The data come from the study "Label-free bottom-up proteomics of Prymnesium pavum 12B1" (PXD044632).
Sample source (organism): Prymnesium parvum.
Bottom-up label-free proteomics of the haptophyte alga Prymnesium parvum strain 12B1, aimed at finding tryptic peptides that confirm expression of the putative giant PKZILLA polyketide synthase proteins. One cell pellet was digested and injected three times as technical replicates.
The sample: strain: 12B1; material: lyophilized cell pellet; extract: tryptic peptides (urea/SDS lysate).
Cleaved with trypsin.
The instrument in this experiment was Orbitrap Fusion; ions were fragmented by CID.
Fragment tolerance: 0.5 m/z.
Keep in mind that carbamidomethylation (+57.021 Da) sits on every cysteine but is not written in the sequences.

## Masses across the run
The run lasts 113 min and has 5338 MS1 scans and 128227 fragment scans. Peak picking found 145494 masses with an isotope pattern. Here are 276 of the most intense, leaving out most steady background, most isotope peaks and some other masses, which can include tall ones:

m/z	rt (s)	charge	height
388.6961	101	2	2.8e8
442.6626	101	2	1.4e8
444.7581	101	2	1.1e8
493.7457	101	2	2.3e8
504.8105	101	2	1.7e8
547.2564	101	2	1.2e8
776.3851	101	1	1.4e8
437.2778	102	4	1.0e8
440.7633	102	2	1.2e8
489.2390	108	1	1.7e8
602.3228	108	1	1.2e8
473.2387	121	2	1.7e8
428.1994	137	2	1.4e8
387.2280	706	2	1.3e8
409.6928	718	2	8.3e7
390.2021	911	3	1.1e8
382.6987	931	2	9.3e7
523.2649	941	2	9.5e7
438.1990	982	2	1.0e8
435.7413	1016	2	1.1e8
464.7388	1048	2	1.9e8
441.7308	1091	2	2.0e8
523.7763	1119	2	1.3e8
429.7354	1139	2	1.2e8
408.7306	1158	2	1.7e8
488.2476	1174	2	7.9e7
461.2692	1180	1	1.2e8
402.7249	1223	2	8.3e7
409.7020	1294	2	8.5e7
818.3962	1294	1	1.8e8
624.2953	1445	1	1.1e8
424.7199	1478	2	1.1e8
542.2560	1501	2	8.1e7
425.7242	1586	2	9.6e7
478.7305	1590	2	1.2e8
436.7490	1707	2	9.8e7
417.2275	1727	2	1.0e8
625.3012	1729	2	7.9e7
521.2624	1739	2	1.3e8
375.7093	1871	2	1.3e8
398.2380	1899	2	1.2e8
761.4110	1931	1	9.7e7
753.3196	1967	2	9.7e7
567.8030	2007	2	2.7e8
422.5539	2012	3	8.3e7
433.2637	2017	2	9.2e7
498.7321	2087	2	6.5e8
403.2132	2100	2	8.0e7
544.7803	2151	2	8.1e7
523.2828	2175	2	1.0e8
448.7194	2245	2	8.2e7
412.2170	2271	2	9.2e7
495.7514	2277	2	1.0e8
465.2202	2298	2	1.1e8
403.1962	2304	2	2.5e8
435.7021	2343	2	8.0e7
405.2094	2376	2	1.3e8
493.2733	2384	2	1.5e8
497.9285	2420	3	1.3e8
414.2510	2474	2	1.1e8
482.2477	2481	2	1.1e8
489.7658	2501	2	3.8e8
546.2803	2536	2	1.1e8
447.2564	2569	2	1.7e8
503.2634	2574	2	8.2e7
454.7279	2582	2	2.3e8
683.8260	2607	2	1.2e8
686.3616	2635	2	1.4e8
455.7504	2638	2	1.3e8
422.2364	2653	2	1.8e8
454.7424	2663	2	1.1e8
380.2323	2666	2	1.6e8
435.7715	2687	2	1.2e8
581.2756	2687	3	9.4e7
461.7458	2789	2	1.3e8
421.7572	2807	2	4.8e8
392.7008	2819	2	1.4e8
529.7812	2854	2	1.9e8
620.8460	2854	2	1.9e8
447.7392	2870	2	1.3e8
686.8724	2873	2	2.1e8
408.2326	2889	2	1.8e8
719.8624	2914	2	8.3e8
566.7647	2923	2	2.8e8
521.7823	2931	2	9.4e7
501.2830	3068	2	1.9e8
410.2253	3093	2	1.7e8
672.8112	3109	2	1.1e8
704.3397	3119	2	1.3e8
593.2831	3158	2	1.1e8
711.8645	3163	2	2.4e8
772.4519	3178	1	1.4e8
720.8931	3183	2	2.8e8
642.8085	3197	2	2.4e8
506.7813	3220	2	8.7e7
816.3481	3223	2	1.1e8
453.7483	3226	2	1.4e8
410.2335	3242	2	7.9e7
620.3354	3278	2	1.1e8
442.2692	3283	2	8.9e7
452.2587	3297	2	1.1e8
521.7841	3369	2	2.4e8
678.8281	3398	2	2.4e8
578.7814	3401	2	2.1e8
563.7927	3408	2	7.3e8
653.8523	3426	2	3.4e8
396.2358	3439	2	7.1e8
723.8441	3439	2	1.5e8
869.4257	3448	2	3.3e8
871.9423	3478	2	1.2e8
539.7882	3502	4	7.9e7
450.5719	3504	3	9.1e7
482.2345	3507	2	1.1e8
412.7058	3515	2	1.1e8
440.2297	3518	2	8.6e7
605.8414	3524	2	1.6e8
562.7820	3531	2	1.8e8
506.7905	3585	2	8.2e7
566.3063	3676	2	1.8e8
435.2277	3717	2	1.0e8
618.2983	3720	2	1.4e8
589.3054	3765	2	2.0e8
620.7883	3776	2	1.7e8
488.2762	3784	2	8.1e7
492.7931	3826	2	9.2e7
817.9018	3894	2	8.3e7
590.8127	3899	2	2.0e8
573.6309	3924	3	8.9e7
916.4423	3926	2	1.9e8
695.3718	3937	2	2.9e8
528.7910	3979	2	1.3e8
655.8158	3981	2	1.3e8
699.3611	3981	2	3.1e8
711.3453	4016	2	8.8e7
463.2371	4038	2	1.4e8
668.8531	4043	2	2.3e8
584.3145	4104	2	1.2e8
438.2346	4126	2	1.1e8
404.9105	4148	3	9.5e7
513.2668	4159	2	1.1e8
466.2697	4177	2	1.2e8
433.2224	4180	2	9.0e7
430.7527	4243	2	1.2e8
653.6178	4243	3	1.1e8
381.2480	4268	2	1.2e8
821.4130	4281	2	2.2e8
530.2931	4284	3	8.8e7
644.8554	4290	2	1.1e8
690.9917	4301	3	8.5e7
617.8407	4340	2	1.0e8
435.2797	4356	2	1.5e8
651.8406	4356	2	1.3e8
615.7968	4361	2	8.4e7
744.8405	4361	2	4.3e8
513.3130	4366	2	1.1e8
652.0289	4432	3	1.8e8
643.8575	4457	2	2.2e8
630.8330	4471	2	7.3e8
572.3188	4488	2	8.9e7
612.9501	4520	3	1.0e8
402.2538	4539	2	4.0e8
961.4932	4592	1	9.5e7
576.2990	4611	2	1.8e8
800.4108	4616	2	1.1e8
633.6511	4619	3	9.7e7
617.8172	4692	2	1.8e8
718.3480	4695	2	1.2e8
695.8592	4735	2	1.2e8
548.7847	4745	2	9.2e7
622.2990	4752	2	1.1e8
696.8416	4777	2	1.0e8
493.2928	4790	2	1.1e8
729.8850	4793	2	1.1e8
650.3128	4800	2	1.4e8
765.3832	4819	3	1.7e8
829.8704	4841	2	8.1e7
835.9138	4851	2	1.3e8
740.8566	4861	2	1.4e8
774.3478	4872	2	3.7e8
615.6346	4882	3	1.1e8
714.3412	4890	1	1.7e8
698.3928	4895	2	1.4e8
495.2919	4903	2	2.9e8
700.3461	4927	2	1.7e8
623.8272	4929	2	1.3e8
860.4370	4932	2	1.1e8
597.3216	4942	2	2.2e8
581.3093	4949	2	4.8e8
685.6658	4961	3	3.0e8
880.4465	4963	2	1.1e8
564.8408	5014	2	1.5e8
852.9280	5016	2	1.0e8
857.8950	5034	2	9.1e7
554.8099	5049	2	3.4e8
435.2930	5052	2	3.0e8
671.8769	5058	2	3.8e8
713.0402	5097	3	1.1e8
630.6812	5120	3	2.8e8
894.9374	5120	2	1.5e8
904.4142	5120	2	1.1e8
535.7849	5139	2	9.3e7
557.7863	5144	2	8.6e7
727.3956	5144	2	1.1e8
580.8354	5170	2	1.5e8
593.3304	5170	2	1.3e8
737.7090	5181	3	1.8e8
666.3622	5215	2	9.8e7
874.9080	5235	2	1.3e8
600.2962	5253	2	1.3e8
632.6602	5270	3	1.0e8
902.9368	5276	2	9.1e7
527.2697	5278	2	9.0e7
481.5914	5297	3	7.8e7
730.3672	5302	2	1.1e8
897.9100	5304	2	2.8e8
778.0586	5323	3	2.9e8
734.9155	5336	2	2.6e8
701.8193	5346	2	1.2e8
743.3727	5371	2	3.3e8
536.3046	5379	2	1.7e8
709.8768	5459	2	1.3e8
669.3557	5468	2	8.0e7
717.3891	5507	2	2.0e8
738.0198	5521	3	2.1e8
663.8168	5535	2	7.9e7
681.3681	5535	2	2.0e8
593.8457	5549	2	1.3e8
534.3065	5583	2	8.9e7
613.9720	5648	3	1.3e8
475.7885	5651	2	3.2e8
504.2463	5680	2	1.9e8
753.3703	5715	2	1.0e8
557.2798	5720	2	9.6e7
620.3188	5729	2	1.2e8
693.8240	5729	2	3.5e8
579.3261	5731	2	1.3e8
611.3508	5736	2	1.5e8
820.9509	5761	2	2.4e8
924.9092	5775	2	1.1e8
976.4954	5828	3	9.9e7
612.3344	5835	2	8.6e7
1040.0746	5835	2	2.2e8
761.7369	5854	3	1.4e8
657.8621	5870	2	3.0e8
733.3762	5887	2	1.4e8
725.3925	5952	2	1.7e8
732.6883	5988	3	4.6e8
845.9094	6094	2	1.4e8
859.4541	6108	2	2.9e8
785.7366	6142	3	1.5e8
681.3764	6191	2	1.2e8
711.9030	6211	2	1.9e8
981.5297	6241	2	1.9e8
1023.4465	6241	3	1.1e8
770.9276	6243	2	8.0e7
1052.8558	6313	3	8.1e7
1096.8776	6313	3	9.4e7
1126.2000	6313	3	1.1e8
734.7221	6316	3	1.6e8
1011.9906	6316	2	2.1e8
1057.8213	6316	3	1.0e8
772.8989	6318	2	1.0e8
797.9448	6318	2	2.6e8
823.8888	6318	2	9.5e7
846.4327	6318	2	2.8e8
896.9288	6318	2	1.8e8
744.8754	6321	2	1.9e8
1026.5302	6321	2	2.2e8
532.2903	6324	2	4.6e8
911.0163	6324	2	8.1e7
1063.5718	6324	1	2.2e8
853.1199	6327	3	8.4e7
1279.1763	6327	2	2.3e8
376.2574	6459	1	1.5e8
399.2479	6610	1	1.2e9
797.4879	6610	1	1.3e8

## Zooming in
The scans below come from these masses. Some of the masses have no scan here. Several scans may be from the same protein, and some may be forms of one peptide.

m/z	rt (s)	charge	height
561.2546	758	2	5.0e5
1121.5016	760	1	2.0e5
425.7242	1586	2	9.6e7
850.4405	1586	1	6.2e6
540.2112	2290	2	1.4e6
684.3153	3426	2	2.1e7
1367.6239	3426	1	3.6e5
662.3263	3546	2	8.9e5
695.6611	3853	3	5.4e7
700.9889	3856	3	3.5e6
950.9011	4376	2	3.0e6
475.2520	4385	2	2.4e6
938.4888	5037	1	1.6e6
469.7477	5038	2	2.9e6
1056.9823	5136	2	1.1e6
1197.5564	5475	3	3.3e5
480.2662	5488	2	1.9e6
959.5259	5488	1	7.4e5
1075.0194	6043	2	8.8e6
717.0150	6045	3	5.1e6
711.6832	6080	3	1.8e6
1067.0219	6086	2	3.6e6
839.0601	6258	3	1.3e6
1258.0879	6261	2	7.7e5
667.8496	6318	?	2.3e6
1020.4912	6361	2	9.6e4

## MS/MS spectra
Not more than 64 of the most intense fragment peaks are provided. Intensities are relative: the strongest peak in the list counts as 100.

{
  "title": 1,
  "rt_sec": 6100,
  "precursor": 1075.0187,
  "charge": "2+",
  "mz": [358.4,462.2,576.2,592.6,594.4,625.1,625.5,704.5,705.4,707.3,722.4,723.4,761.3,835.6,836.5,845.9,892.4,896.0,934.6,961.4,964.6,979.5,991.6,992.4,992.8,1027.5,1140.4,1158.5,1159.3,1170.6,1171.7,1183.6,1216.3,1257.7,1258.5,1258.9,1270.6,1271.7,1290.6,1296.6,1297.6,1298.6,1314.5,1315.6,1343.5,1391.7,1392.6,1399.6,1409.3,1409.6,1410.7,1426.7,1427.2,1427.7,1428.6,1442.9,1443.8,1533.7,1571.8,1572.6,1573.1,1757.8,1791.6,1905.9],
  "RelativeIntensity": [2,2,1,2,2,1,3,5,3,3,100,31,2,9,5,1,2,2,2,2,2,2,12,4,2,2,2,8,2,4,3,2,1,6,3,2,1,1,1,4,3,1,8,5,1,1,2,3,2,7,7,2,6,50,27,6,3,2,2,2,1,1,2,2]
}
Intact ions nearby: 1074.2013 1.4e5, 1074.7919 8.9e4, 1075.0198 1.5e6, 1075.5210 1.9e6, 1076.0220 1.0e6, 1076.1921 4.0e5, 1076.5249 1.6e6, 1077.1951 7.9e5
Likeliest peptide: M[+15.9949]PYWEGQSYGVIPPGINPK
Probability correct: 0.98
Protein: ferredoxin--NADP(+) reductase (AB1Y20_018307, A0AB34JQG2)
Interpreted peaks:
* 358.4 = y3
* 594.4 = b4
* 625.5 = y6
* 704.5 = y7-H2O
* 722.4 = y7
* 723.4 = y7 iso1
* 835.6 = y8
* 836.5 = y8 iso1
* 991.6 = y10
* 1140.4 = b9-H2O
* 1158.5 = b9
* 1159.3 = b9 iso1
* 1296.6 = b11-H2O
* 1314.5 = b11
* 1315.6 = b11 iso1
* 1399.6 = a12
* 1409.6 = b12-H2O
* 1426.7 = y14
* 1427.7 = b12
* 1428.6 = b12 iso1
* 1905.9 = b17

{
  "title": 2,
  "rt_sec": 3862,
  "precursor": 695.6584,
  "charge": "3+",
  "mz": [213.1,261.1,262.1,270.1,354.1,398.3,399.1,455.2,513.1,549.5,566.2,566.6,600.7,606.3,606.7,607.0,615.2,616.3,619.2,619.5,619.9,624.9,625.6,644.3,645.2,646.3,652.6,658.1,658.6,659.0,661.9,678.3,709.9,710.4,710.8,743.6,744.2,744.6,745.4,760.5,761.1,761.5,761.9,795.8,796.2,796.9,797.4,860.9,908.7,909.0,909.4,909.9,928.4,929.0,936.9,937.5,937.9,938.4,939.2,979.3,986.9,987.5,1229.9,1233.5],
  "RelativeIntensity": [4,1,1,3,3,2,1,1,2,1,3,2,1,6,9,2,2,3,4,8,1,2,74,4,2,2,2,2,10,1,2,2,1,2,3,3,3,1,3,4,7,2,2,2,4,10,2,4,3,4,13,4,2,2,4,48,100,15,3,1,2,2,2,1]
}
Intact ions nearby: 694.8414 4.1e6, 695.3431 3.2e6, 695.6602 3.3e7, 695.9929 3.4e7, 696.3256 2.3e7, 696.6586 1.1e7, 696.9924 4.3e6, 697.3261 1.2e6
Likeliest peptide: IVGPQATGETCDIVMDHGGK
Probability correct: 0.99
Protein: ferredoxin--NADP(+) reductase (AB1Y20_018307, A0AB34JQG2)
Interpreted peaks:
* 213.1 = b2
* 270.1 = b3
* 644.3 = y6
* 645.2 = y6 iso1
* 760.5 = y14++
* 795.8 = y15++
* 908.7 = y17++
* 936.9 = y18++

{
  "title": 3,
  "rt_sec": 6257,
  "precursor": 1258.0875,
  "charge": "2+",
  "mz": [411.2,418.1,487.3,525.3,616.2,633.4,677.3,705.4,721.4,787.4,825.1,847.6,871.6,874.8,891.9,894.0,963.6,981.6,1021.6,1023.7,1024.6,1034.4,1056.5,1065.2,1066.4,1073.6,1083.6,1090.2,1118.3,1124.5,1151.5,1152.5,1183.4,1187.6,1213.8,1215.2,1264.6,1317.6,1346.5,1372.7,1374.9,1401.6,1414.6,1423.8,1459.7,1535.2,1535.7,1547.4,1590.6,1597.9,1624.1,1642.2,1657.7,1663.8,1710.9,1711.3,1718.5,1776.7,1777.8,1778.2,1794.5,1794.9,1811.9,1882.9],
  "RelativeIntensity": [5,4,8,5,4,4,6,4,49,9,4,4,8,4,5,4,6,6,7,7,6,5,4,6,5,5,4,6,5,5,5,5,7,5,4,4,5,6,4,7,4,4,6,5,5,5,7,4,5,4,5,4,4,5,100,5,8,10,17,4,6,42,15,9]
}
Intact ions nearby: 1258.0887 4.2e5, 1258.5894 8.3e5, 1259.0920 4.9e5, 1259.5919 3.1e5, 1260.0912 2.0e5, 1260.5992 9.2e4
Likeliest peptide: QDFLEATPYWDQSNVPVNTYK
Probability correct: 0.90
Protein: ferredoxin--NADP(+) reductase (AB1Y20_018307, A0AB34JQG2)
Interpreted peaks:
* 411.2 = y3
* 487.3 = b4-NH3
* 525.3 = y4
* 616.2 = b5-NH3
* 721.4 = y6
* 787.4 = b7-H2O
* 1021.6 = y9
* 1264.6 = y11
* 1710.9 = y14
* 1776.7 = b15-H2O
* 1777.8 = b15-NH3
* 1794.9 = b15
* 1811.9 = y15
* 1882.9 = y16

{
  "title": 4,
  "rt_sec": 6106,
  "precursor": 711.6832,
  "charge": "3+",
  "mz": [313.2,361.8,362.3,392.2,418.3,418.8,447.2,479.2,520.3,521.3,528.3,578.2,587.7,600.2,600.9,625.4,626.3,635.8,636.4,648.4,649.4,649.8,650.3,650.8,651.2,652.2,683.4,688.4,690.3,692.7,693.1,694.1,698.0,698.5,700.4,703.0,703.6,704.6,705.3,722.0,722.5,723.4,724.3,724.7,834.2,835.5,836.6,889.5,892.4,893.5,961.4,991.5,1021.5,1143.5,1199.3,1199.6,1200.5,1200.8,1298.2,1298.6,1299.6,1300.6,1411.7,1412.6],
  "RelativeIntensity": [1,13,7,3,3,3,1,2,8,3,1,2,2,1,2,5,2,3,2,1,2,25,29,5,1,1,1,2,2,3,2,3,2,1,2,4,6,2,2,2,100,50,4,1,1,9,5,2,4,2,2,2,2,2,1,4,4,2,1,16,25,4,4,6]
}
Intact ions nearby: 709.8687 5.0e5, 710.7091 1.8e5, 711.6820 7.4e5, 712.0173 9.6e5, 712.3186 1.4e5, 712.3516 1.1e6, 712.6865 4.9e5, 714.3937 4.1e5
Relative to scan 1, the neutral mass is about 16.00 Da lighter. Recurring here: that scan's y6, y7 and y8. Shifted by that mass: scan 1's b11 to 1298.6, b12 to 1411.7.
Likeliest peptide: MPYWEGQSYGVIPPGINPK
Probability correct: 0.99
Protein: ferredoxin--NADP(+) reductase (AB1Y20_018307, A0AB34JQG2)
Interpreted peaks:
* 361.8 = y7++
* 392.2 = b3
* 418.3 = y8++
* 625.4 = y6
* 626.3 = y6 iso1
* 650.3 = b11++
* 722.5 = y7
* 723.4 = y7 iso1
* 835.5 = y8
* 836.6 = y8 iso1
* 892.4 = b7
* 893.5 = b7 iso1
* 961.4 = b8-H2O
* 1199.6 = b10
* 1298.6 = b11
* 1411.7 = b12

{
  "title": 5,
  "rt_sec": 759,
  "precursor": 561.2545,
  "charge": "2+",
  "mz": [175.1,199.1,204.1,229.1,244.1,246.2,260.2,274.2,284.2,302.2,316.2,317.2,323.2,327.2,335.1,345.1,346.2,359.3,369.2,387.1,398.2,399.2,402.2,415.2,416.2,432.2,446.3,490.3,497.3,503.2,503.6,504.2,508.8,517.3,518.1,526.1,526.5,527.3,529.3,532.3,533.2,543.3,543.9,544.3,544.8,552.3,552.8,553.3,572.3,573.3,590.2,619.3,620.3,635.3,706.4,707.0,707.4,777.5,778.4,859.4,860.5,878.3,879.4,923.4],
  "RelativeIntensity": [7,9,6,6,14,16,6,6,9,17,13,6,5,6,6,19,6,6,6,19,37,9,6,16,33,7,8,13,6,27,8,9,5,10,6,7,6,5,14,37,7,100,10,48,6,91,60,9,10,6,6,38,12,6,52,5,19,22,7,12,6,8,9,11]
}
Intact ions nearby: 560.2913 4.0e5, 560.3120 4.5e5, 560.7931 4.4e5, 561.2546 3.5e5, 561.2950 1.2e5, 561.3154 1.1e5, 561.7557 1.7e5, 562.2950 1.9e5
Likeliest peptide: [+27.9949]-SGATASSPSSGGK
Probability correct: 0.85
Protein: ferredoxin--NADP(+) reductase (AB1Y20_018307, A0AB34JQG2)
Interpreted peaks:
* 204.1 = y2
* 244.1 = b3
* 327.2 = b4-H2O
* 345.1 = b4
* 398.2 = b5-H2O
* 399.2 = b5-H2O iso1
* 416.2 = b5
* 503.2 = b6
* 532.3 = y6
* 533.2 = y6 iso1
* 552.3 = precursor-H2O++
* 572.3 = b7-H2O
* 590.2 = b7
* 619.3 = y7
* 620.3 = y7 iso1
* 706.4 = y8
* 777.5 = y9
* 778.4 = y9 iso1

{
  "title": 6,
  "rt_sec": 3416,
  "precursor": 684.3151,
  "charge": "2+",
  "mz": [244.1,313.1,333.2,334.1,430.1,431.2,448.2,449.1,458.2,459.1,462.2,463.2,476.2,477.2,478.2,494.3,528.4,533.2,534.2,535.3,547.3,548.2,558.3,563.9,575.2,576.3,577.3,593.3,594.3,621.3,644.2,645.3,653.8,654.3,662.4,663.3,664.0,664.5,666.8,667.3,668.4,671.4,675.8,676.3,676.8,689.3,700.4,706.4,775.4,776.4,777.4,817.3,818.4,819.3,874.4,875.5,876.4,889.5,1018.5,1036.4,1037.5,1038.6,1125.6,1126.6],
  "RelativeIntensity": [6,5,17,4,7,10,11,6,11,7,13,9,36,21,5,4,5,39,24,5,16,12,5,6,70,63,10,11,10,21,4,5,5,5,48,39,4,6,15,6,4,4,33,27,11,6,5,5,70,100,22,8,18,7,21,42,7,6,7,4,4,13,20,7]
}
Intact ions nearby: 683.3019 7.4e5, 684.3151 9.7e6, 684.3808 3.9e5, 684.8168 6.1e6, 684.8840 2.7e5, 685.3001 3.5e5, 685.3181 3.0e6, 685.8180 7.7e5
Likeliest peptide: ENSYVLEAEGEK
Probability correct: 0.99
Protein: Chloroplast light harvesting protein (AB1Y20_021339, A0AB34JIF1)
Interpreted peaks:
* 244.1 = b2
* 313.1 = b3-H2O
* 333.2 = y3
* 462.2 = y4
* 476.2 = b4-H2O
* 494.3 = b4
* 533.2 = y5
* 575.2 = b5-H2O
* 593.3 = b5
* 645.3 = y6-NH3
* 662.4 = y6
* 689.3 = b6-NH3
* 706.4 = b6
* 775.4 = y7
* 818.4 = b7-NH3
* 819.3 = b7-NH3 iso1
* 874.4 = y8
* 889.5 = b8-NH3
* 1018.5 = b9-NH3
* 1037.5 = y9

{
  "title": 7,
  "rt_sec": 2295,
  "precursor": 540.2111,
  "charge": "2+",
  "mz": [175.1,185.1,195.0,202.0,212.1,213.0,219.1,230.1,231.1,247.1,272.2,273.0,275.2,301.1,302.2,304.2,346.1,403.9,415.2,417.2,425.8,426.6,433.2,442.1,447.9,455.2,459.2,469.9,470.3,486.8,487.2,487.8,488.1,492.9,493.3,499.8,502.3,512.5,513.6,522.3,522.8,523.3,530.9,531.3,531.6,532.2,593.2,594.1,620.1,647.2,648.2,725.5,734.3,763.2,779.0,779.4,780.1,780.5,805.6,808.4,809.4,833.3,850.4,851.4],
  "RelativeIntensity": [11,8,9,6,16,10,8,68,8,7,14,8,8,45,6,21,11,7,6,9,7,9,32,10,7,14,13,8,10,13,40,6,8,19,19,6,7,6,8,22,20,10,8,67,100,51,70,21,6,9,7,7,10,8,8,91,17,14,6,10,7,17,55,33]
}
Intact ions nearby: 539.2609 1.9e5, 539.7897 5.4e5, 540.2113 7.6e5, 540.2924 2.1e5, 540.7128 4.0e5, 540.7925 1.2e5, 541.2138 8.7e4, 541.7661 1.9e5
Likeliest peptide: DNAWCEER
Probability correct: 0.99
Protein: SKP1-like protein (AB1Y20_021350, A0AB34JLA3)
Interpreted peaks:
* 175.1 = y1
* 202.0 = a2
* 212.1 = b2-H2O
* 230.1 = b2
* 301.1 = b3
* 304.2 = y2
* 415.2 = y3-H2O
* 425.8 = y6++
* 433.2 = y3
* 459.2 = a4
* 487.2 = b4
* 531.6 = precursor-H2O++
* 593.2 = y4
* 594.1 = y4 iso1
* 647.2 = b5
* 779.4 = y5
* 833.3 = y6-NH3
* 850.4 = y6
* 851.4 = y6 iso1

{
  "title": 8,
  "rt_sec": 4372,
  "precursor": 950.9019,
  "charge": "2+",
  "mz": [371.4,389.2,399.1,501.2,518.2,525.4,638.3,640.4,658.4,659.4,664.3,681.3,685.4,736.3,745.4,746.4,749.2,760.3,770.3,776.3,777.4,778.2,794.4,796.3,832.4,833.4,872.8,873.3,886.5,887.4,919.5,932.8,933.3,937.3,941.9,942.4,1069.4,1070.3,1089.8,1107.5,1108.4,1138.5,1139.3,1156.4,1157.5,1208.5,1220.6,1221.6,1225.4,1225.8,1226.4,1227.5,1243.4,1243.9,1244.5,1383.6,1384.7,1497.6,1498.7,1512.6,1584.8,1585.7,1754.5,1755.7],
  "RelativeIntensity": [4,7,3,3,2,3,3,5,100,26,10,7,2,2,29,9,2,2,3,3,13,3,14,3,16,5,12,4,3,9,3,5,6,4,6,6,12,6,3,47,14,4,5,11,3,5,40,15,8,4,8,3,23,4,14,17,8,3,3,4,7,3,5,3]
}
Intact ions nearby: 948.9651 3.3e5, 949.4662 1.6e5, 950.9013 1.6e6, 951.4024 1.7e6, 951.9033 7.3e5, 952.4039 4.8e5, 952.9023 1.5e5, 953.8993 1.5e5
Likeliest peptide: GVCSNYLCDSSPGDELK
Probability correct: 0.99
Protein: ferredoxin--NADP(+) reductase (AB1Y20_018307, A0AB34JQG2)
Interpreted peaks:
* 389.2 = y3
* 501.2 = b5-NH3
* 518.2 = b5
* 640.4 = y6-H2O
* 658.4 = y6
* 659.4 = y6 iso1
* 664.3 = b6-NH3
* 681.3 = b6
* 745.4 = y7
* 746.4 = y7 iso1
* 776.3 = b7-H2O
* 777.4 = b7-NH3
* 778.2 = b7-NH3 iso1
* 794.4 = b7
* 832.4 = y8
* 833.4 = y8 iso1
* 872.8 = y15++
* 937.3 = b8-NH3
* 941.9 = precursor-H2O++
* 1069.4 = b9
* 1070.3 = b9 iso1
* 1107.5 = y10
* 1108.4 = y10 iso1
* 1138.5 = b10-H2O
* 1156.4 = b10
* 1157.5 = b10 iso1
* 1220.6 = y11
* 1221.6 = y11 iso1
* 1225.4 = b11-H2O
* 1226.4 = b11-NH3
* 1227.5 = b11-NH3 iso1
* 1243.4 = b11
* 1383.6 = y12
* 1384.7 = y12 iso1
* 1497.6 = y13
* 1498.7 = y13 iso1
* 1512.6 = b14
* 1584.8 = y14
* 1585.7 = y14 iso1

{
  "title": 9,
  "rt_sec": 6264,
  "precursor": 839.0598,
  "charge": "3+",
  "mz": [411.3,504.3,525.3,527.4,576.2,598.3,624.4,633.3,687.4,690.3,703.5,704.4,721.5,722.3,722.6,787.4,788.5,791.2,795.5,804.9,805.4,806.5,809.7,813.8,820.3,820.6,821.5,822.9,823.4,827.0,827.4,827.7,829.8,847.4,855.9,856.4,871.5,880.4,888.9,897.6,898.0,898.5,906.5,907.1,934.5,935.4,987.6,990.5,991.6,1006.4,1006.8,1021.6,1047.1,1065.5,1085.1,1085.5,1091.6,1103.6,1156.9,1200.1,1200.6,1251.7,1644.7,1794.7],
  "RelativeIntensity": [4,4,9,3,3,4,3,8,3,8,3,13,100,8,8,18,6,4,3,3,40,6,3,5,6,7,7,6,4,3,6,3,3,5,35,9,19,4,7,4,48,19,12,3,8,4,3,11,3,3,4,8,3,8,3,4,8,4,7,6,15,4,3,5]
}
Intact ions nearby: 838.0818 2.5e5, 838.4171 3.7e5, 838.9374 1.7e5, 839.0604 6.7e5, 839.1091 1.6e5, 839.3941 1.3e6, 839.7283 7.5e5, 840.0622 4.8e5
Same neutral mass as scan 3, at another charge and at about the same time. The peaks in common include scan 3's b15, y3, y4, y6 and y9.
Likeliest peptide: QDFLEATPYWDQSNVPVNTYK
Probability correct: 0.99
Protein: ferredoxin--NADP(+) reductase (AB1Y20_018307, A0AB34JQG2)
Interpreted peaks:
* 411.3 = y3
* 504.3 = b4
* 525.3 = y4
* 624.4 = y5
* 633.3 = b5
* 687.4 = b6-NH3
* 703.5 = y6-H2O
* 704.4 = b6
* 721.5 = y6
* 787.4 = b7-H2O
* 788.5 = b7-H2O iso1
* 805.4 = b7
* 806.5 = b7 iso1
* 820.6 = y7
* 855.9 = y14++
* 888.9 = b15-H2O++
* 897.6 = y15-H2O++
* 898.0 = b15++
* 906.5 = y15++
* 934.5 = y8
* 935.4 = y8 iso1
* 1006.8 = y17++
* 1021.6 = y9
* 1065.5 = b9
* 1103.6 = b19++
* 1251.7 = b10
* 1794.7 = b15

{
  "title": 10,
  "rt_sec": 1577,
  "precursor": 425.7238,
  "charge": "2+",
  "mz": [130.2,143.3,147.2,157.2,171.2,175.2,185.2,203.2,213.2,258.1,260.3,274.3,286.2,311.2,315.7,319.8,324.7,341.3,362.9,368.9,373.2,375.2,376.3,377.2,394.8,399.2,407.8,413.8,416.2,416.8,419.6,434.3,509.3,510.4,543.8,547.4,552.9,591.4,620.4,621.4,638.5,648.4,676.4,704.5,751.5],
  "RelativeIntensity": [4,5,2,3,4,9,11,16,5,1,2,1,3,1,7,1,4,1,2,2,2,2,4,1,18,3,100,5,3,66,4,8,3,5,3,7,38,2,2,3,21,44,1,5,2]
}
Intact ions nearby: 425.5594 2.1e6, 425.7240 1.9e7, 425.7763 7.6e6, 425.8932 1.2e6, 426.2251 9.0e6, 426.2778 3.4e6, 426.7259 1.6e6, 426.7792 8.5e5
Likeliest peptide: TTTLCVR
Probability correct: 0.99
Protein: ferredoxin--NADP(+) reductase (AB1Y20_018307, A0AB34JQG2)
Interpreted peaks:
* 157.2 = y1-H2O
* 175.2 = y1 or a2
* 185.2 = b2-H2O
* 203.2 = b2
* 274.3 = y2
* 286.2 = b3-H2O
* 324.7 = y5++
* 399.2 = b4-H2O
* 416.2 = y3-H2O
* 416.8 = precursor-H2O++
* 434.3 = y3
* 547.4 = y4
* 648.4 = y5
* 676.4 = b6

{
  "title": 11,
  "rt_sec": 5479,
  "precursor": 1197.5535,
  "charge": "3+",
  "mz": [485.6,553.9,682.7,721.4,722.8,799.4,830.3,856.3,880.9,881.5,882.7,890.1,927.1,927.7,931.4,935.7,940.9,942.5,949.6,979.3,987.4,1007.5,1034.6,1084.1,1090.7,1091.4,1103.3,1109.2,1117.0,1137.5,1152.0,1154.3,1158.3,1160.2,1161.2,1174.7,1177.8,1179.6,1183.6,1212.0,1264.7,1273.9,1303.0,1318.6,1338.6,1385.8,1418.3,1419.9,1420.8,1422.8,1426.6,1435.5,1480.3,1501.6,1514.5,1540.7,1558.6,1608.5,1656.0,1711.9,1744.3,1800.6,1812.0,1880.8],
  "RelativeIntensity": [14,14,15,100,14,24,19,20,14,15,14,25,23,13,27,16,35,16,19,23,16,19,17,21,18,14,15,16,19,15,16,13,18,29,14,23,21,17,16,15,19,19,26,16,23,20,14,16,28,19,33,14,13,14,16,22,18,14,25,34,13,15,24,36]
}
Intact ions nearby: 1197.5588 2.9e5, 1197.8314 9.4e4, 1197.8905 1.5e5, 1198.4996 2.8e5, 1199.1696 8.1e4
Likeliest peptide: no reliable match

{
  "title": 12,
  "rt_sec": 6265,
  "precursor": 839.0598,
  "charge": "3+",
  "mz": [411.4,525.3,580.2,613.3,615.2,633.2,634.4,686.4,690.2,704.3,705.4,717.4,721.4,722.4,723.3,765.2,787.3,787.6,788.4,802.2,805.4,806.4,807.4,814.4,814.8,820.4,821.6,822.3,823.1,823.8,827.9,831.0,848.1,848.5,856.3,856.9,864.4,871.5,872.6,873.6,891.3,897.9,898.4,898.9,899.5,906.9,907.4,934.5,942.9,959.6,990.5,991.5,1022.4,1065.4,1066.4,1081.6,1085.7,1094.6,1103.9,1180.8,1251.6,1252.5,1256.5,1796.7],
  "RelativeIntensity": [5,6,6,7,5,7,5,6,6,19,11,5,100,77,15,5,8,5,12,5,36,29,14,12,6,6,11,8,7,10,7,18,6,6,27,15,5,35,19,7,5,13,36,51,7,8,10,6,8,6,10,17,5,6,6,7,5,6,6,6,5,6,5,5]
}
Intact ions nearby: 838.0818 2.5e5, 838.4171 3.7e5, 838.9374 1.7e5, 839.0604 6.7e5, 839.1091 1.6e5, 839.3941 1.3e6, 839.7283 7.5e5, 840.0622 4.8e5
Same precursor as scan 9 and at about the same time. The peaks in common include that scan's b9, b10, b15++, y4, y6, y7, y8 and y14++.
Likeliest peptide: QDFLEATPYWDQSNVPVNTYK
Probability correct: 0.99
Protein: ferredoxin--NADP(+) reductase (AB1Y20_018307, A0AB34JQG2)
Interpreted peaks:
* 525.3 = y4
* 615.2 = b5-H2O
* 633.2 = b5
* 686.4 = b6-H2O
* 704.3 = b6
* 721.4 = y6
* 787.3 = b7-H2O
* 788.4 = b7-NH3
* 805.4 = b7
* 820.4 = y7
* 848.5 = b14++
* 856.3 = y14++
* 898.4 = b15++
* 934.5 = y8
* 1065.4 = b9
* 1094.6 = b19-H2O++
* 1251.6 = b10

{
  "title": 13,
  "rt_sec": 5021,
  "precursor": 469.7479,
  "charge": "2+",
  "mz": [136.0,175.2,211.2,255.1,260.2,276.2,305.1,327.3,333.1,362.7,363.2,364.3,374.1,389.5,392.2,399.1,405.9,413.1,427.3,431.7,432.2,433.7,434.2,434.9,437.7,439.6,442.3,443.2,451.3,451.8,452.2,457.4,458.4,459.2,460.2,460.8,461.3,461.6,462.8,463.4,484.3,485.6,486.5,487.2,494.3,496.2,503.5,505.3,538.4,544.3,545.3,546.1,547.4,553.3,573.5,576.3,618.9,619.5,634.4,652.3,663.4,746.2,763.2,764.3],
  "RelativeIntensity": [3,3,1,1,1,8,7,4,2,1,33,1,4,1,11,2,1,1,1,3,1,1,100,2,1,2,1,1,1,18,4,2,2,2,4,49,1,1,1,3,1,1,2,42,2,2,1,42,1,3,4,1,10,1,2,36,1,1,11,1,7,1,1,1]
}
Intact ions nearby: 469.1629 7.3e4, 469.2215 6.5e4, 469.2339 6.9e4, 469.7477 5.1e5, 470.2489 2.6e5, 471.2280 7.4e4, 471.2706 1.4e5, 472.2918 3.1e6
Likeliest peptide: [+27.9949]-LYSIASTR
Probability correct: 0.90
Protein: ferredoxin--NADP(+) reductase (AB1Y20_018307, A0AB34JQG2)
Interpreted peaks:
* 136.0 = Y immonium
* 175.2 = y1
* 276.2 = y2
* 305.1 = b2
* 363.2 = y3
* 374.1 = b3-H2O
* 392.2 = b3
* 399.1 = y7++
* 434.2 = y4
* 460.8 = precursor-H2O++
* 487.2 = b4-H2O
* 505.3 = b4
* 547.4 = y5
* 576.3 = b5
* 634.4 = y6
* 663.4 = b6

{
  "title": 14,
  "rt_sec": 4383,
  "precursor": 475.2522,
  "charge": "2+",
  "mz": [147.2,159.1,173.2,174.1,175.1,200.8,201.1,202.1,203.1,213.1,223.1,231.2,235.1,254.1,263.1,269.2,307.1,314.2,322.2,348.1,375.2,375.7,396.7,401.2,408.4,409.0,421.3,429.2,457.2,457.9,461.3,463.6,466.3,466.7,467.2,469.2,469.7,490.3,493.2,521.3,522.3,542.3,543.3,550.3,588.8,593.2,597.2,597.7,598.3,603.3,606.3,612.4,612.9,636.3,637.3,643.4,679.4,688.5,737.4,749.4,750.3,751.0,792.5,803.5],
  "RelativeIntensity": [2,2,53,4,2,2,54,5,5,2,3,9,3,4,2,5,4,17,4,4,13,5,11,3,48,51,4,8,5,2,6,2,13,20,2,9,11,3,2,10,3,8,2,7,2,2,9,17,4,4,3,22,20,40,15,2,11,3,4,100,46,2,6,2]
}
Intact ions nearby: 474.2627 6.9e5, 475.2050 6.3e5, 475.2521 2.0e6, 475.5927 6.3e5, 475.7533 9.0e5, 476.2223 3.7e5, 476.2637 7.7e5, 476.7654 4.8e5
Likeliest peptide: SLLDLTCK
Probability correct: 0.99
Protein: SKP1-like protein (AB1Y20_021350, A0AB34JLA3)
Interpreted peaks:
* 147.2 = y1
* 173.2 = a2
* 201.1 = b2
* 307.1 = y2
* 314.2 = b3
* 375.2 = y6++
* 401.2 = a4
* 429.2 = b4
* 466.3 = precursor-H2O++
* 521.3 = y4
* 522.3 = y4 iso1
* 542.3 = b5
* 543.3 = b5 iso1
* 636.3 = y5
* 637.3 = y5 iso1
* 643.4 = b6
* 749.4 = y6
* 750.3 = y6 iso1
* 803.5 = b7

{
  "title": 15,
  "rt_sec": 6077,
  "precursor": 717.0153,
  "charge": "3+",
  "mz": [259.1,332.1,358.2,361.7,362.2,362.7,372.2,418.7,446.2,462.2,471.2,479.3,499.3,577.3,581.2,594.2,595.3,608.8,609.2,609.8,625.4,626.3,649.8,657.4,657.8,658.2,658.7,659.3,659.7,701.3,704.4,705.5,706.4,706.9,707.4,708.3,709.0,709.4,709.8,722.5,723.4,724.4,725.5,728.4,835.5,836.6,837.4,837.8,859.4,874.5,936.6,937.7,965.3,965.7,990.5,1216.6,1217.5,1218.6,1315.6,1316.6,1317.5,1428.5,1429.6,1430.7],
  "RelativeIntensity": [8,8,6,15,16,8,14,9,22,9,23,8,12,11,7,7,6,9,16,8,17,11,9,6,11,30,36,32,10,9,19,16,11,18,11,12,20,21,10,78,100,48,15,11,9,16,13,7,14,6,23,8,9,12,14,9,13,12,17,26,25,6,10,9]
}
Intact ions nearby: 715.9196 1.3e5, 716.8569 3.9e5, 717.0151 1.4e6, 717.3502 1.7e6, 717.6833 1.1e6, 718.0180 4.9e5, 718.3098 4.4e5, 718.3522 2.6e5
Same neutral mass as scan 1, at another charge and at about the same time. Recurring here: scan 1's b4, y3, y6, y7 and y8.
Likeliest peptide: M[+15.9949]PYWEGQSYGVIPPGINPK
Probability correct: 0.90
Protein: ferredoxin--NADP(+) reductase (AB1Y20_018307, A0AB34JQG2)
Interpreted peaks:
* 358.2 = y3
* 361.7 = y7++
* 471.2 = y4
* 594.2 = b4
* 625.4 = y6
* 658.2 = b11++
* 704.4 = y7-H2O
* 722.5 = y7
* 723.4 = b5
* 724.4 = b5 iso1
* 835.5 = y8

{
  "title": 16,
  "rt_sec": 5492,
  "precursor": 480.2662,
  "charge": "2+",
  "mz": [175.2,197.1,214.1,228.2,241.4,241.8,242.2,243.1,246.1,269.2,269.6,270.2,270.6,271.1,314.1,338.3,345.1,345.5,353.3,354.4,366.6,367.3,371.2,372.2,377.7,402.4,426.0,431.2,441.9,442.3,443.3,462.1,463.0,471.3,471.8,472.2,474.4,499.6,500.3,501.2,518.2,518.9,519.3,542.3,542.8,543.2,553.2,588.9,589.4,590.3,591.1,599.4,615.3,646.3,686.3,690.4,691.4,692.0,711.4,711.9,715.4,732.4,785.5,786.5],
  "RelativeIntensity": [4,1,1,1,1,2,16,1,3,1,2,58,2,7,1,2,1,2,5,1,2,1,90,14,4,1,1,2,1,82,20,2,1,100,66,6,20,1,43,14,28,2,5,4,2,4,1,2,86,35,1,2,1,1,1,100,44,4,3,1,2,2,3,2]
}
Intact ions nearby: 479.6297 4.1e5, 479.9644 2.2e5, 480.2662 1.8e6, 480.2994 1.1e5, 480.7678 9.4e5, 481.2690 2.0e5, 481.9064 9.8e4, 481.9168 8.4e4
Likeliest peptide: [+27.9949]-AGLTFPVAR
Probability correct: 0.90
Protein: Histone H2A (AB1Y20_020828, A0AB34JUP3)
Interpreted peaks:
* 175.2 = y1
* 242.2 = a3
* 246.1 = y2
* 270.2 = b3
* 353.3 = b4-H2O
* 354.4 = b4-H2O iso1
* 371.2 = b4
* 372.2 = b4 iso1
* 442.3 = y4
* 443.3 = y4 iso1
* 471.3 = precursor-H2O++
* 500.3 = b5-H2O
* 501.2 = b5-H2O iso1
* 518.2 = b5
* 589.4 = y5
* 590.3 = y5 iso1
* 690.4 = y6
* 691.4 = y6 iso1

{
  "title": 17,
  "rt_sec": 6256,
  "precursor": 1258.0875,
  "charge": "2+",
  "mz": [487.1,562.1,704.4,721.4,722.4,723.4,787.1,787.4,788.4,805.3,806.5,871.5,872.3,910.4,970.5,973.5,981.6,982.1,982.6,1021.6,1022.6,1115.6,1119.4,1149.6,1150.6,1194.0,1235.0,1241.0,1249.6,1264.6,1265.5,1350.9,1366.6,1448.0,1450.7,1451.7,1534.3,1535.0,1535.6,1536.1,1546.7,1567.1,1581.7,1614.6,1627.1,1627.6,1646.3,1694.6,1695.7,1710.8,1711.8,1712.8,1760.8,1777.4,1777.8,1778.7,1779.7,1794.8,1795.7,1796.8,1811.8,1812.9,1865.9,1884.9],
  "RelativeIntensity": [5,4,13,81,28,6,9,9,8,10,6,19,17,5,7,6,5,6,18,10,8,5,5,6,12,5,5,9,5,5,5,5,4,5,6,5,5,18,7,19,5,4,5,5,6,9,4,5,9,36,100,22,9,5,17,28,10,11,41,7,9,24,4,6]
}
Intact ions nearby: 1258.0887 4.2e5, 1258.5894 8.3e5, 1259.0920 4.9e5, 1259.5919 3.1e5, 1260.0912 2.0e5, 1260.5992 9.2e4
Same precursor as scan 3 and at about the same time. Shared peaks include that scan's b15, y6, y9, y11, y14 and y15.
Likeliest peptide: QDFLEATPYWDQSNVPVNTYK
Probability correct: 0.99
Protein: ferredoxin--NADP(+) reductase (AB1Y20_018307, A0AB34JQG2)
Interpreted peaks:
* 487.1 = b4-NH3
* 704.4 = b6
* 721.4 = y6
* 722.4 = y6 iso1
* 787.4 = b7-H2O
* 805.3 = b7
* 806.5 = b7 iso1
* 1021.6 = y9
* 1022.6 = y9 iso1
* 1149.6 = y10
* 1264.6 = y11
* 1366.6 = b11
* 1450.7 = y12
* 1451.7 = y12 iso1
* 1581.7 = b13
* 1695.7 = b14
* 1710.8 = y14
* 1777.8 = b15-NH3
* 1794.8 = b15
* 1811.8 = y15
* 1865.9 = y16-NH3

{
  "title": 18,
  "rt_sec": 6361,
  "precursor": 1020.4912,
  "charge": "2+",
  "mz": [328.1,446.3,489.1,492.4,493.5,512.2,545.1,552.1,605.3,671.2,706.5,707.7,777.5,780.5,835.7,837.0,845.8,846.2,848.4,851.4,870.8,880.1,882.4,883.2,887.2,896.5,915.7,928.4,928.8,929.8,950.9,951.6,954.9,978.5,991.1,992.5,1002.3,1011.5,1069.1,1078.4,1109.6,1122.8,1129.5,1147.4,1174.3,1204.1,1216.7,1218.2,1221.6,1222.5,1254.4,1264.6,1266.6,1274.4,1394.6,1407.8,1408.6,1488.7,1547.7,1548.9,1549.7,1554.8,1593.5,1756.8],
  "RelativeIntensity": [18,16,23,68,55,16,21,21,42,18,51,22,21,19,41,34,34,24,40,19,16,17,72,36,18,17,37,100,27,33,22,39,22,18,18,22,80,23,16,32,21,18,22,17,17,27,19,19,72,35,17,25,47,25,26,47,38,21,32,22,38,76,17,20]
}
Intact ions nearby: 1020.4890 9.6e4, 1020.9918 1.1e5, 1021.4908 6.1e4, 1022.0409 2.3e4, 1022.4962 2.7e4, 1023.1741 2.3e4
Likeliest peptide: LGEGEFWGDSNAATIGFLR
Probability correct: 0.99
Protein: Chloroplast light harvesting protein (AB1Y20_021339, A0AB34JIF1)
Interpreted peaks:
* 492.4 = y4
* 605.3 = y5
* 706.5 = y6
* 707.7 = y6 iso1
* 777.5 = y7
* 848.4 = y8
* 870.8 = y16++
* 1011.5 = precursor-H2O++
* 1078.4 = b10
* 1221.6 = y12
* 1222.5 = y12 iso1
* 1407.8 = y13
* 1408.6 = y13 iso1
* 1554.8 = y14

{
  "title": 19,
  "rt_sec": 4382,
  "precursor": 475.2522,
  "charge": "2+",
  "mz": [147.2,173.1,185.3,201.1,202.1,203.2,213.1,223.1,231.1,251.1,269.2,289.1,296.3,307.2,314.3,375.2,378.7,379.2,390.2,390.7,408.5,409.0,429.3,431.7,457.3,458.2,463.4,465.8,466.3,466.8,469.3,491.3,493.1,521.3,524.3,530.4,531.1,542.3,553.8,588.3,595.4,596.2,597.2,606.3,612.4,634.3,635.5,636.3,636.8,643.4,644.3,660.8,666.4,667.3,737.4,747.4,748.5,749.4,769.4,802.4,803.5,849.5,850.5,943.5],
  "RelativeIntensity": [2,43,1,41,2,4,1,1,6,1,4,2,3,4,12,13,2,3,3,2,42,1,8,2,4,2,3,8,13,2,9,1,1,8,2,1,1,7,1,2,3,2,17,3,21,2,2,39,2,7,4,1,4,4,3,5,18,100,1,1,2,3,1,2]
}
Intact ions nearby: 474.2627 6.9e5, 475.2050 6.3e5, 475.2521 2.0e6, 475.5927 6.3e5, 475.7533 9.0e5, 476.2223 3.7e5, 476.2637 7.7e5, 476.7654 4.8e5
The same precursor as scan 14 and at about the same time. The peaks in common include that scan's b6, b7, y1, y2, y4, y5, y6 and y6++.
Likeliest peptide: SLLDLTCK
Probability correct: 0.99
Protein: SKP1-like protein (AB1Y20_021350, A0AB34JLA3)
Interpreted peaks:
* 147.2 = y1
* 173.1 = a2
* 201.1 = b2
* 296.3 = b3-H2O
* 307.2 = y2
* 314.3 = b3
* 375.2 = y6++
* 390.2 = y3-H2O
* 429.3 = b4
* 466.3 = precursor-H2O++
* 521.3 = y4
* 542.3 = b5
* 636.3 = y5
* 643.4 = b6
* 644.3 = b6 iso1
* 749.4 = y6
* 803.5 = b7

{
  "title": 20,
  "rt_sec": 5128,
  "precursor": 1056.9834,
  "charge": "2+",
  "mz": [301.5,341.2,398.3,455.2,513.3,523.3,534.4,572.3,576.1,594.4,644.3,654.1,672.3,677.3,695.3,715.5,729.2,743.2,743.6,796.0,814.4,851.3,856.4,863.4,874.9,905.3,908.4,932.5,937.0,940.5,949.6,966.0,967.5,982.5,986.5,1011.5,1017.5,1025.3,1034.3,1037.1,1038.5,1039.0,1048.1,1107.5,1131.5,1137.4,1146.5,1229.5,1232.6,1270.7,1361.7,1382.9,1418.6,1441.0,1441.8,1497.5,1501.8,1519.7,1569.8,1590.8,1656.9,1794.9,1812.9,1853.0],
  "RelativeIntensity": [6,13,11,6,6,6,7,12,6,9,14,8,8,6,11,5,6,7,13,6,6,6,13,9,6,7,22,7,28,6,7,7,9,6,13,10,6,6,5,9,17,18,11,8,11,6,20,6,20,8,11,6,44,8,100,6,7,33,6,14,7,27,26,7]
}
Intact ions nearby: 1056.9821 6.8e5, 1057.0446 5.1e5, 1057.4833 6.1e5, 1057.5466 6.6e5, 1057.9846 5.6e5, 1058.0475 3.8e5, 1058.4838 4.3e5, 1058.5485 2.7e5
Compared with scan 2, this peptide measures about 28.00 Da heavier. Recurring here: that scan's y6, y15++, y17++ and y18++.
Likeliest peptide: [+27.9949]-IVGPQATGETCDIVMDHGGK
Probability correct: 0.80
Protein: ferredoxin--NADP(+) reductase (AB1Y20_018307, A0AB34JQG2), if the peptide is right
Interpreted peaks:
* 398.3 = y4
* 513.3 = y5
* 523.3 = b5
* 594.4 = b6
* 644.3 = y6
* 672.3 = y12-H2O++
* 677.3 = b7-H2O
* 695.3 = b7
* 743.6 = y7
* 796.0 = y15++
* 856.4 = y8
* 863.4 = b9-H2O
* 908.4 = y17++
* 937.0 = y18++
* 982.5 = b10
* 986.5 = y19++
* 1048.1 = precursor-H2O++
* 1131.5 = y10
* 1229.5 = a12
* 1232.6 = y11
* 1361.7 = y12
* 1418.6 = y13
* 1441.8 = a14
* 1501.8 = y14-H2O
* 1519.7 = y14
* 1590.8 = y15
* 1853.0 = b17

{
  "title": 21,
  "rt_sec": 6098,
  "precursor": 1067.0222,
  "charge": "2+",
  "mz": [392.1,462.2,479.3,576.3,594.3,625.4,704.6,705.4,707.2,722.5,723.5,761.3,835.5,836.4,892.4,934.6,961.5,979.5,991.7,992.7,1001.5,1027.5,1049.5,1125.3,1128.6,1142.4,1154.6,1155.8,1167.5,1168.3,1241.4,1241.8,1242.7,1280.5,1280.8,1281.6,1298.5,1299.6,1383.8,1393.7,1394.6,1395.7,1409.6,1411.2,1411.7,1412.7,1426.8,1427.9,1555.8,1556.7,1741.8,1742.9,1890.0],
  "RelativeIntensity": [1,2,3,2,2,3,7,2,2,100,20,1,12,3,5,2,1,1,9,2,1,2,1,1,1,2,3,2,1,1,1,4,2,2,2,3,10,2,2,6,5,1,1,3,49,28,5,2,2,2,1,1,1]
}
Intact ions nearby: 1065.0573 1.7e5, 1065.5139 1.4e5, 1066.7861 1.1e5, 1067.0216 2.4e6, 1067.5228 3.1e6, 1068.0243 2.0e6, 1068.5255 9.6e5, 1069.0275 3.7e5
The same neutral mass as scan 4, at another charge and at about the same time. Shared peaks include scan 4's b7, b11, b12, y6, y7 and y8.
Likeliest peptide: MPYWEGQSYGVIPPGINPK
Probability correct: 0.99
Protein: ferredoxin--NADP(+) reductase (AB1Y20_018307, A0AB34JQG2)
Interpreted peaks:
* 625.4 = y6
* 704.6 = y7-H2O
* 707.2 = b5
* 722.5 = y7
* 723.5 = y7 iso1
* 835.5 = y8
* 836.4 = y8 iso1
* 892.4 = b7
* 979.5 = b8
* 991.7 = y10
* 992.7 = y10 iso1
* 1142.4 = b9
* 1154.6 = y11
* 1155.8 = y11 iso1
* 1241.8 = y12
* 1242.7 = y12 iso1
* 1281.6 = b11-NH3
* 1298.5 = b11
* 1299.6 = b11 iso1
* 1393.7 = b12-H2O
* 1411.7 = b12
* 1412.7 = b12 iso1
* 1426.8 = y14
* 1427.9 = y14 iso1
* 1555.8 = y15
* 1556.7 = y15 iso1

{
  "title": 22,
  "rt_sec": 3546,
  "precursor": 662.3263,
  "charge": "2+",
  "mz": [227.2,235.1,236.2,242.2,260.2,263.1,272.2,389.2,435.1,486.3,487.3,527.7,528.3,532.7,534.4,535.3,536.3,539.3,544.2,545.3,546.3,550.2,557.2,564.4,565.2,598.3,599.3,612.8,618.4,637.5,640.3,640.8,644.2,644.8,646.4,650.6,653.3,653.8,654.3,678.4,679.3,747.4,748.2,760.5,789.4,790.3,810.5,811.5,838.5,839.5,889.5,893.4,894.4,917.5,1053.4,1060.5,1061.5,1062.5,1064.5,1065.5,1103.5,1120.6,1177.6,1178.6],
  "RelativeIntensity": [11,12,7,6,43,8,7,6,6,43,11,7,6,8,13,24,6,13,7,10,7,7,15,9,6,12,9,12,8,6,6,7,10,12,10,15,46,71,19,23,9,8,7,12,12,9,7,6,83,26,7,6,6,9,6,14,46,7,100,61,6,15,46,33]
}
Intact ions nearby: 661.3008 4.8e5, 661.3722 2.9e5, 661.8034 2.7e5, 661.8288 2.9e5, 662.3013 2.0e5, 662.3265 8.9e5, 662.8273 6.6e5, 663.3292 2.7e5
Likeliest peptide: RATYWCPELK
Probability correct: 0.99
Protein: ferredoxin--NADP(+) reductase (AB1Y20_018307, A0AB34JQG2)
Interpreted peaks:
* 242.2 = y2-H2O
* 260.2 = y2
* 389.2 = y3
* 486.3 = y4
* 487.3 = y4 iso1
* 532.7 = b8++
* 646.4 = y5
* 653.8 = precursor-H2O++
* 678.4 = b5
* 679.3 = b5 iso1
* 810.5 = a6
* 838.5 = b6
* 839.5 = b6 iso1
* 917.5 = b7-H2O
* 1064.5 = b8
* 1065.5 = b8 iso1
* 1177.6 = b9
* 1178.6 = b9 iso1

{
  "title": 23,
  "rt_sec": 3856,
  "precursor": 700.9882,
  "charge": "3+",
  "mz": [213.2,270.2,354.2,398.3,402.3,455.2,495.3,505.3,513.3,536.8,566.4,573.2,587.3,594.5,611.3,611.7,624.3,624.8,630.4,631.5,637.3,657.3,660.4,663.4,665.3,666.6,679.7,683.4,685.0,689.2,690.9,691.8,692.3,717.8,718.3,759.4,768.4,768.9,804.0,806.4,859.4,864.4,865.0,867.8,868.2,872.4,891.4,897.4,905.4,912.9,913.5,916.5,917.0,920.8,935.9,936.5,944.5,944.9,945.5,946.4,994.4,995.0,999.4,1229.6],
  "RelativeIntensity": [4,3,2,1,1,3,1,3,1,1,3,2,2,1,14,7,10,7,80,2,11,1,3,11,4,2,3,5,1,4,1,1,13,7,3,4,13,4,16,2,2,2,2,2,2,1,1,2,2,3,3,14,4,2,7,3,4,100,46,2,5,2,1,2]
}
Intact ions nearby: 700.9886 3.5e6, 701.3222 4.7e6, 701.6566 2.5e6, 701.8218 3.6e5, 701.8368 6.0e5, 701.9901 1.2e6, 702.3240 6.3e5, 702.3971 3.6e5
Against scan 2, this peptide measures about 15.99 Da heavier. Shared peaks include scan 2's b2 and b3. Shifted by that mass, divided by the ion's charge: scan 2's y6 to 660.4, y14++ to 768.4, y15++ to 804.0, y17++ to 916.5, y18++ to 944.9.
Likeliest peptide: IVGPQATGETCDIVM[+15.9949]DHGGK
Probability correct: 0.99
Protein: ferredoxin--NADP(+) reductase (AB1Y20_018307, A0AB34JQG2)
Interpreted peaks:
* 213.2 = b2
* 270.2 = b3
* 566.4 = b6
* 611.3 = y17+++
* 624.8 = y11++
* 630.4 = y18+++
* 660.4 = y6
* 689.2 = y12++
* 717.8 = y13++
* 768.4 = y14++
* 804.0 = y15++
* 867.8 = y16++
* 916.5 = y17++
* 935.9 = y18-H2O++
* 944.9 = y18++
* 994.4 = y19++
* 1229.6 = b12

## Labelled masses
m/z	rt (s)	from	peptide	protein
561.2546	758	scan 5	[+27.9949]-SGATASSPSSGGK	ferredoxin--NADP(+) reductase (A0AB34JQG2)
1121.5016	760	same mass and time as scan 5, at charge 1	[+27.9949]-SGATASSPSSGGK	ferredoxin--NADP(+) reductase (A0AB34JQG2)
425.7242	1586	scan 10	TTTLCVR	ferredoxin--NADP(+) reductase (A0AB34JQG2)
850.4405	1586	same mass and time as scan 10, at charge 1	TTTLCVR	ferredoxin--NADP(+) reductase (A0AB34JQG2)
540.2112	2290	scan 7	DNAWCEER	SKP1-like protein (A0AB34JLA3)
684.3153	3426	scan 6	ENSYVLEAEGEK	Chloroplast light harvesting protein (A0AB34JIF1)
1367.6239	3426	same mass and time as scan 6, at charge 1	ENSYVLEAEGEK	Chloroplast light harvesting protein (A0AB34JIF1)
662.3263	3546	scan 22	RATYWCPELK	ferredoxin--NADP(+) reductase (A0AB34JQG2)
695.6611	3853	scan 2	IVGPQATGETCDIVMDHGGK	ferredoxin--NADP(+) reductase (A0AB34JQG2)
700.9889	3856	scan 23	IVGPQATGETCDIVM[+15.9949]DHGGK	ferredoxin--NADP(+) reductase (A0AB34JQG2)
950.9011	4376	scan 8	GVCSNYLCDSSPGDELK	ferredoxin--NADP(+) reductase (A0AB34JQG2)
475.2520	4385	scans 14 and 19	SLLDLTCK	SKP1-like protein (A0AB34JLA3)
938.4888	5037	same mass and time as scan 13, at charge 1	[+27.9949]-LYSIASTR	ferredoxin--NADP(+) reductase (A0AB34JQG2)
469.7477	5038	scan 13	[+27.9949]-LYSIASTR	ferredoxin--NADP(+) reductase (A0AB34JQG2)
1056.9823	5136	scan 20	[+27.9949]-IVGPQATGETCDIVMDHGGK (uncertain)	ferredoxin--NADP(+) reductase (A0AB34JQG2), if the peptide is right
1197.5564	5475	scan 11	unlabelled	-
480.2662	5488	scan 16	[+27.9949]-AGLTFPVAR	Histone H2A (A0AB34JUP3)
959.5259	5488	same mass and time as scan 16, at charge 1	[+27.9949]-AGLTFPVAR	Histone H2A (A0AB34JUP3)
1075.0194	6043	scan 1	M[+15.9949]PYWEGQSYGVIPPGINPK	ferredoxin--NADP(+) reductase (A0AB34JQG2)
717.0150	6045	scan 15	M[+15.9949]PYWEGQSYGVIPPGINPK	ferredoxin--NADP(+) reductase (A0AB34JQG2)
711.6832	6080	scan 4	MPYWEGQSYGVIPPGINPK	ferredoxin--NADP(+) reductase (A0AB34JQG2)
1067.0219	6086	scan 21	MPYWEGQSYGVIPPGINPK	ferredoxin--NADP(+) reductase (A0AB34JQG2)
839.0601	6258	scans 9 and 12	QDFLEATPYWDQSNVPVNTYK	ferredoxin--NADP(+) reductase (A0AB34JQG2)
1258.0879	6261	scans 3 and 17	QDFLEATPYWDQSNVPVNTYK	ferredoxin--NADP(+) reductase (A0AB34JQG2)
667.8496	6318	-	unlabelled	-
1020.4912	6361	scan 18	LGEGEFWGDSNAATIGFLR	Chloroplast light harvesting protein (A0AB34JIF1)

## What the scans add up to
- Scans 1, 2, 3, 4, 5, 8, 9, 10, 12, 13, 15, 17, 21, 22 and 23: 8 peptides of ferredoxin--NADP(+) reductase (AB1Y20_018307, A0AB34JQG2). These scans cover residues 40-73, 88-126, 135-142, 151-167 and 175-191 of its 360 residues. Scan 20 may belong here too.
- Scans 6 and 18: 2 peptides of Chloroplast light harvesting protein (AB1Y20_021339, A0AB34JIF1). These scans cover residues 49-67 and 135-146 of its 242 residues.
- Scans 7, 14 and 19: 2 peptides of SKP1-like protein (AB1Y20_021350, A0AB34JLA3). These scans cover residues 166-173 and 208-215 of its 215 residues.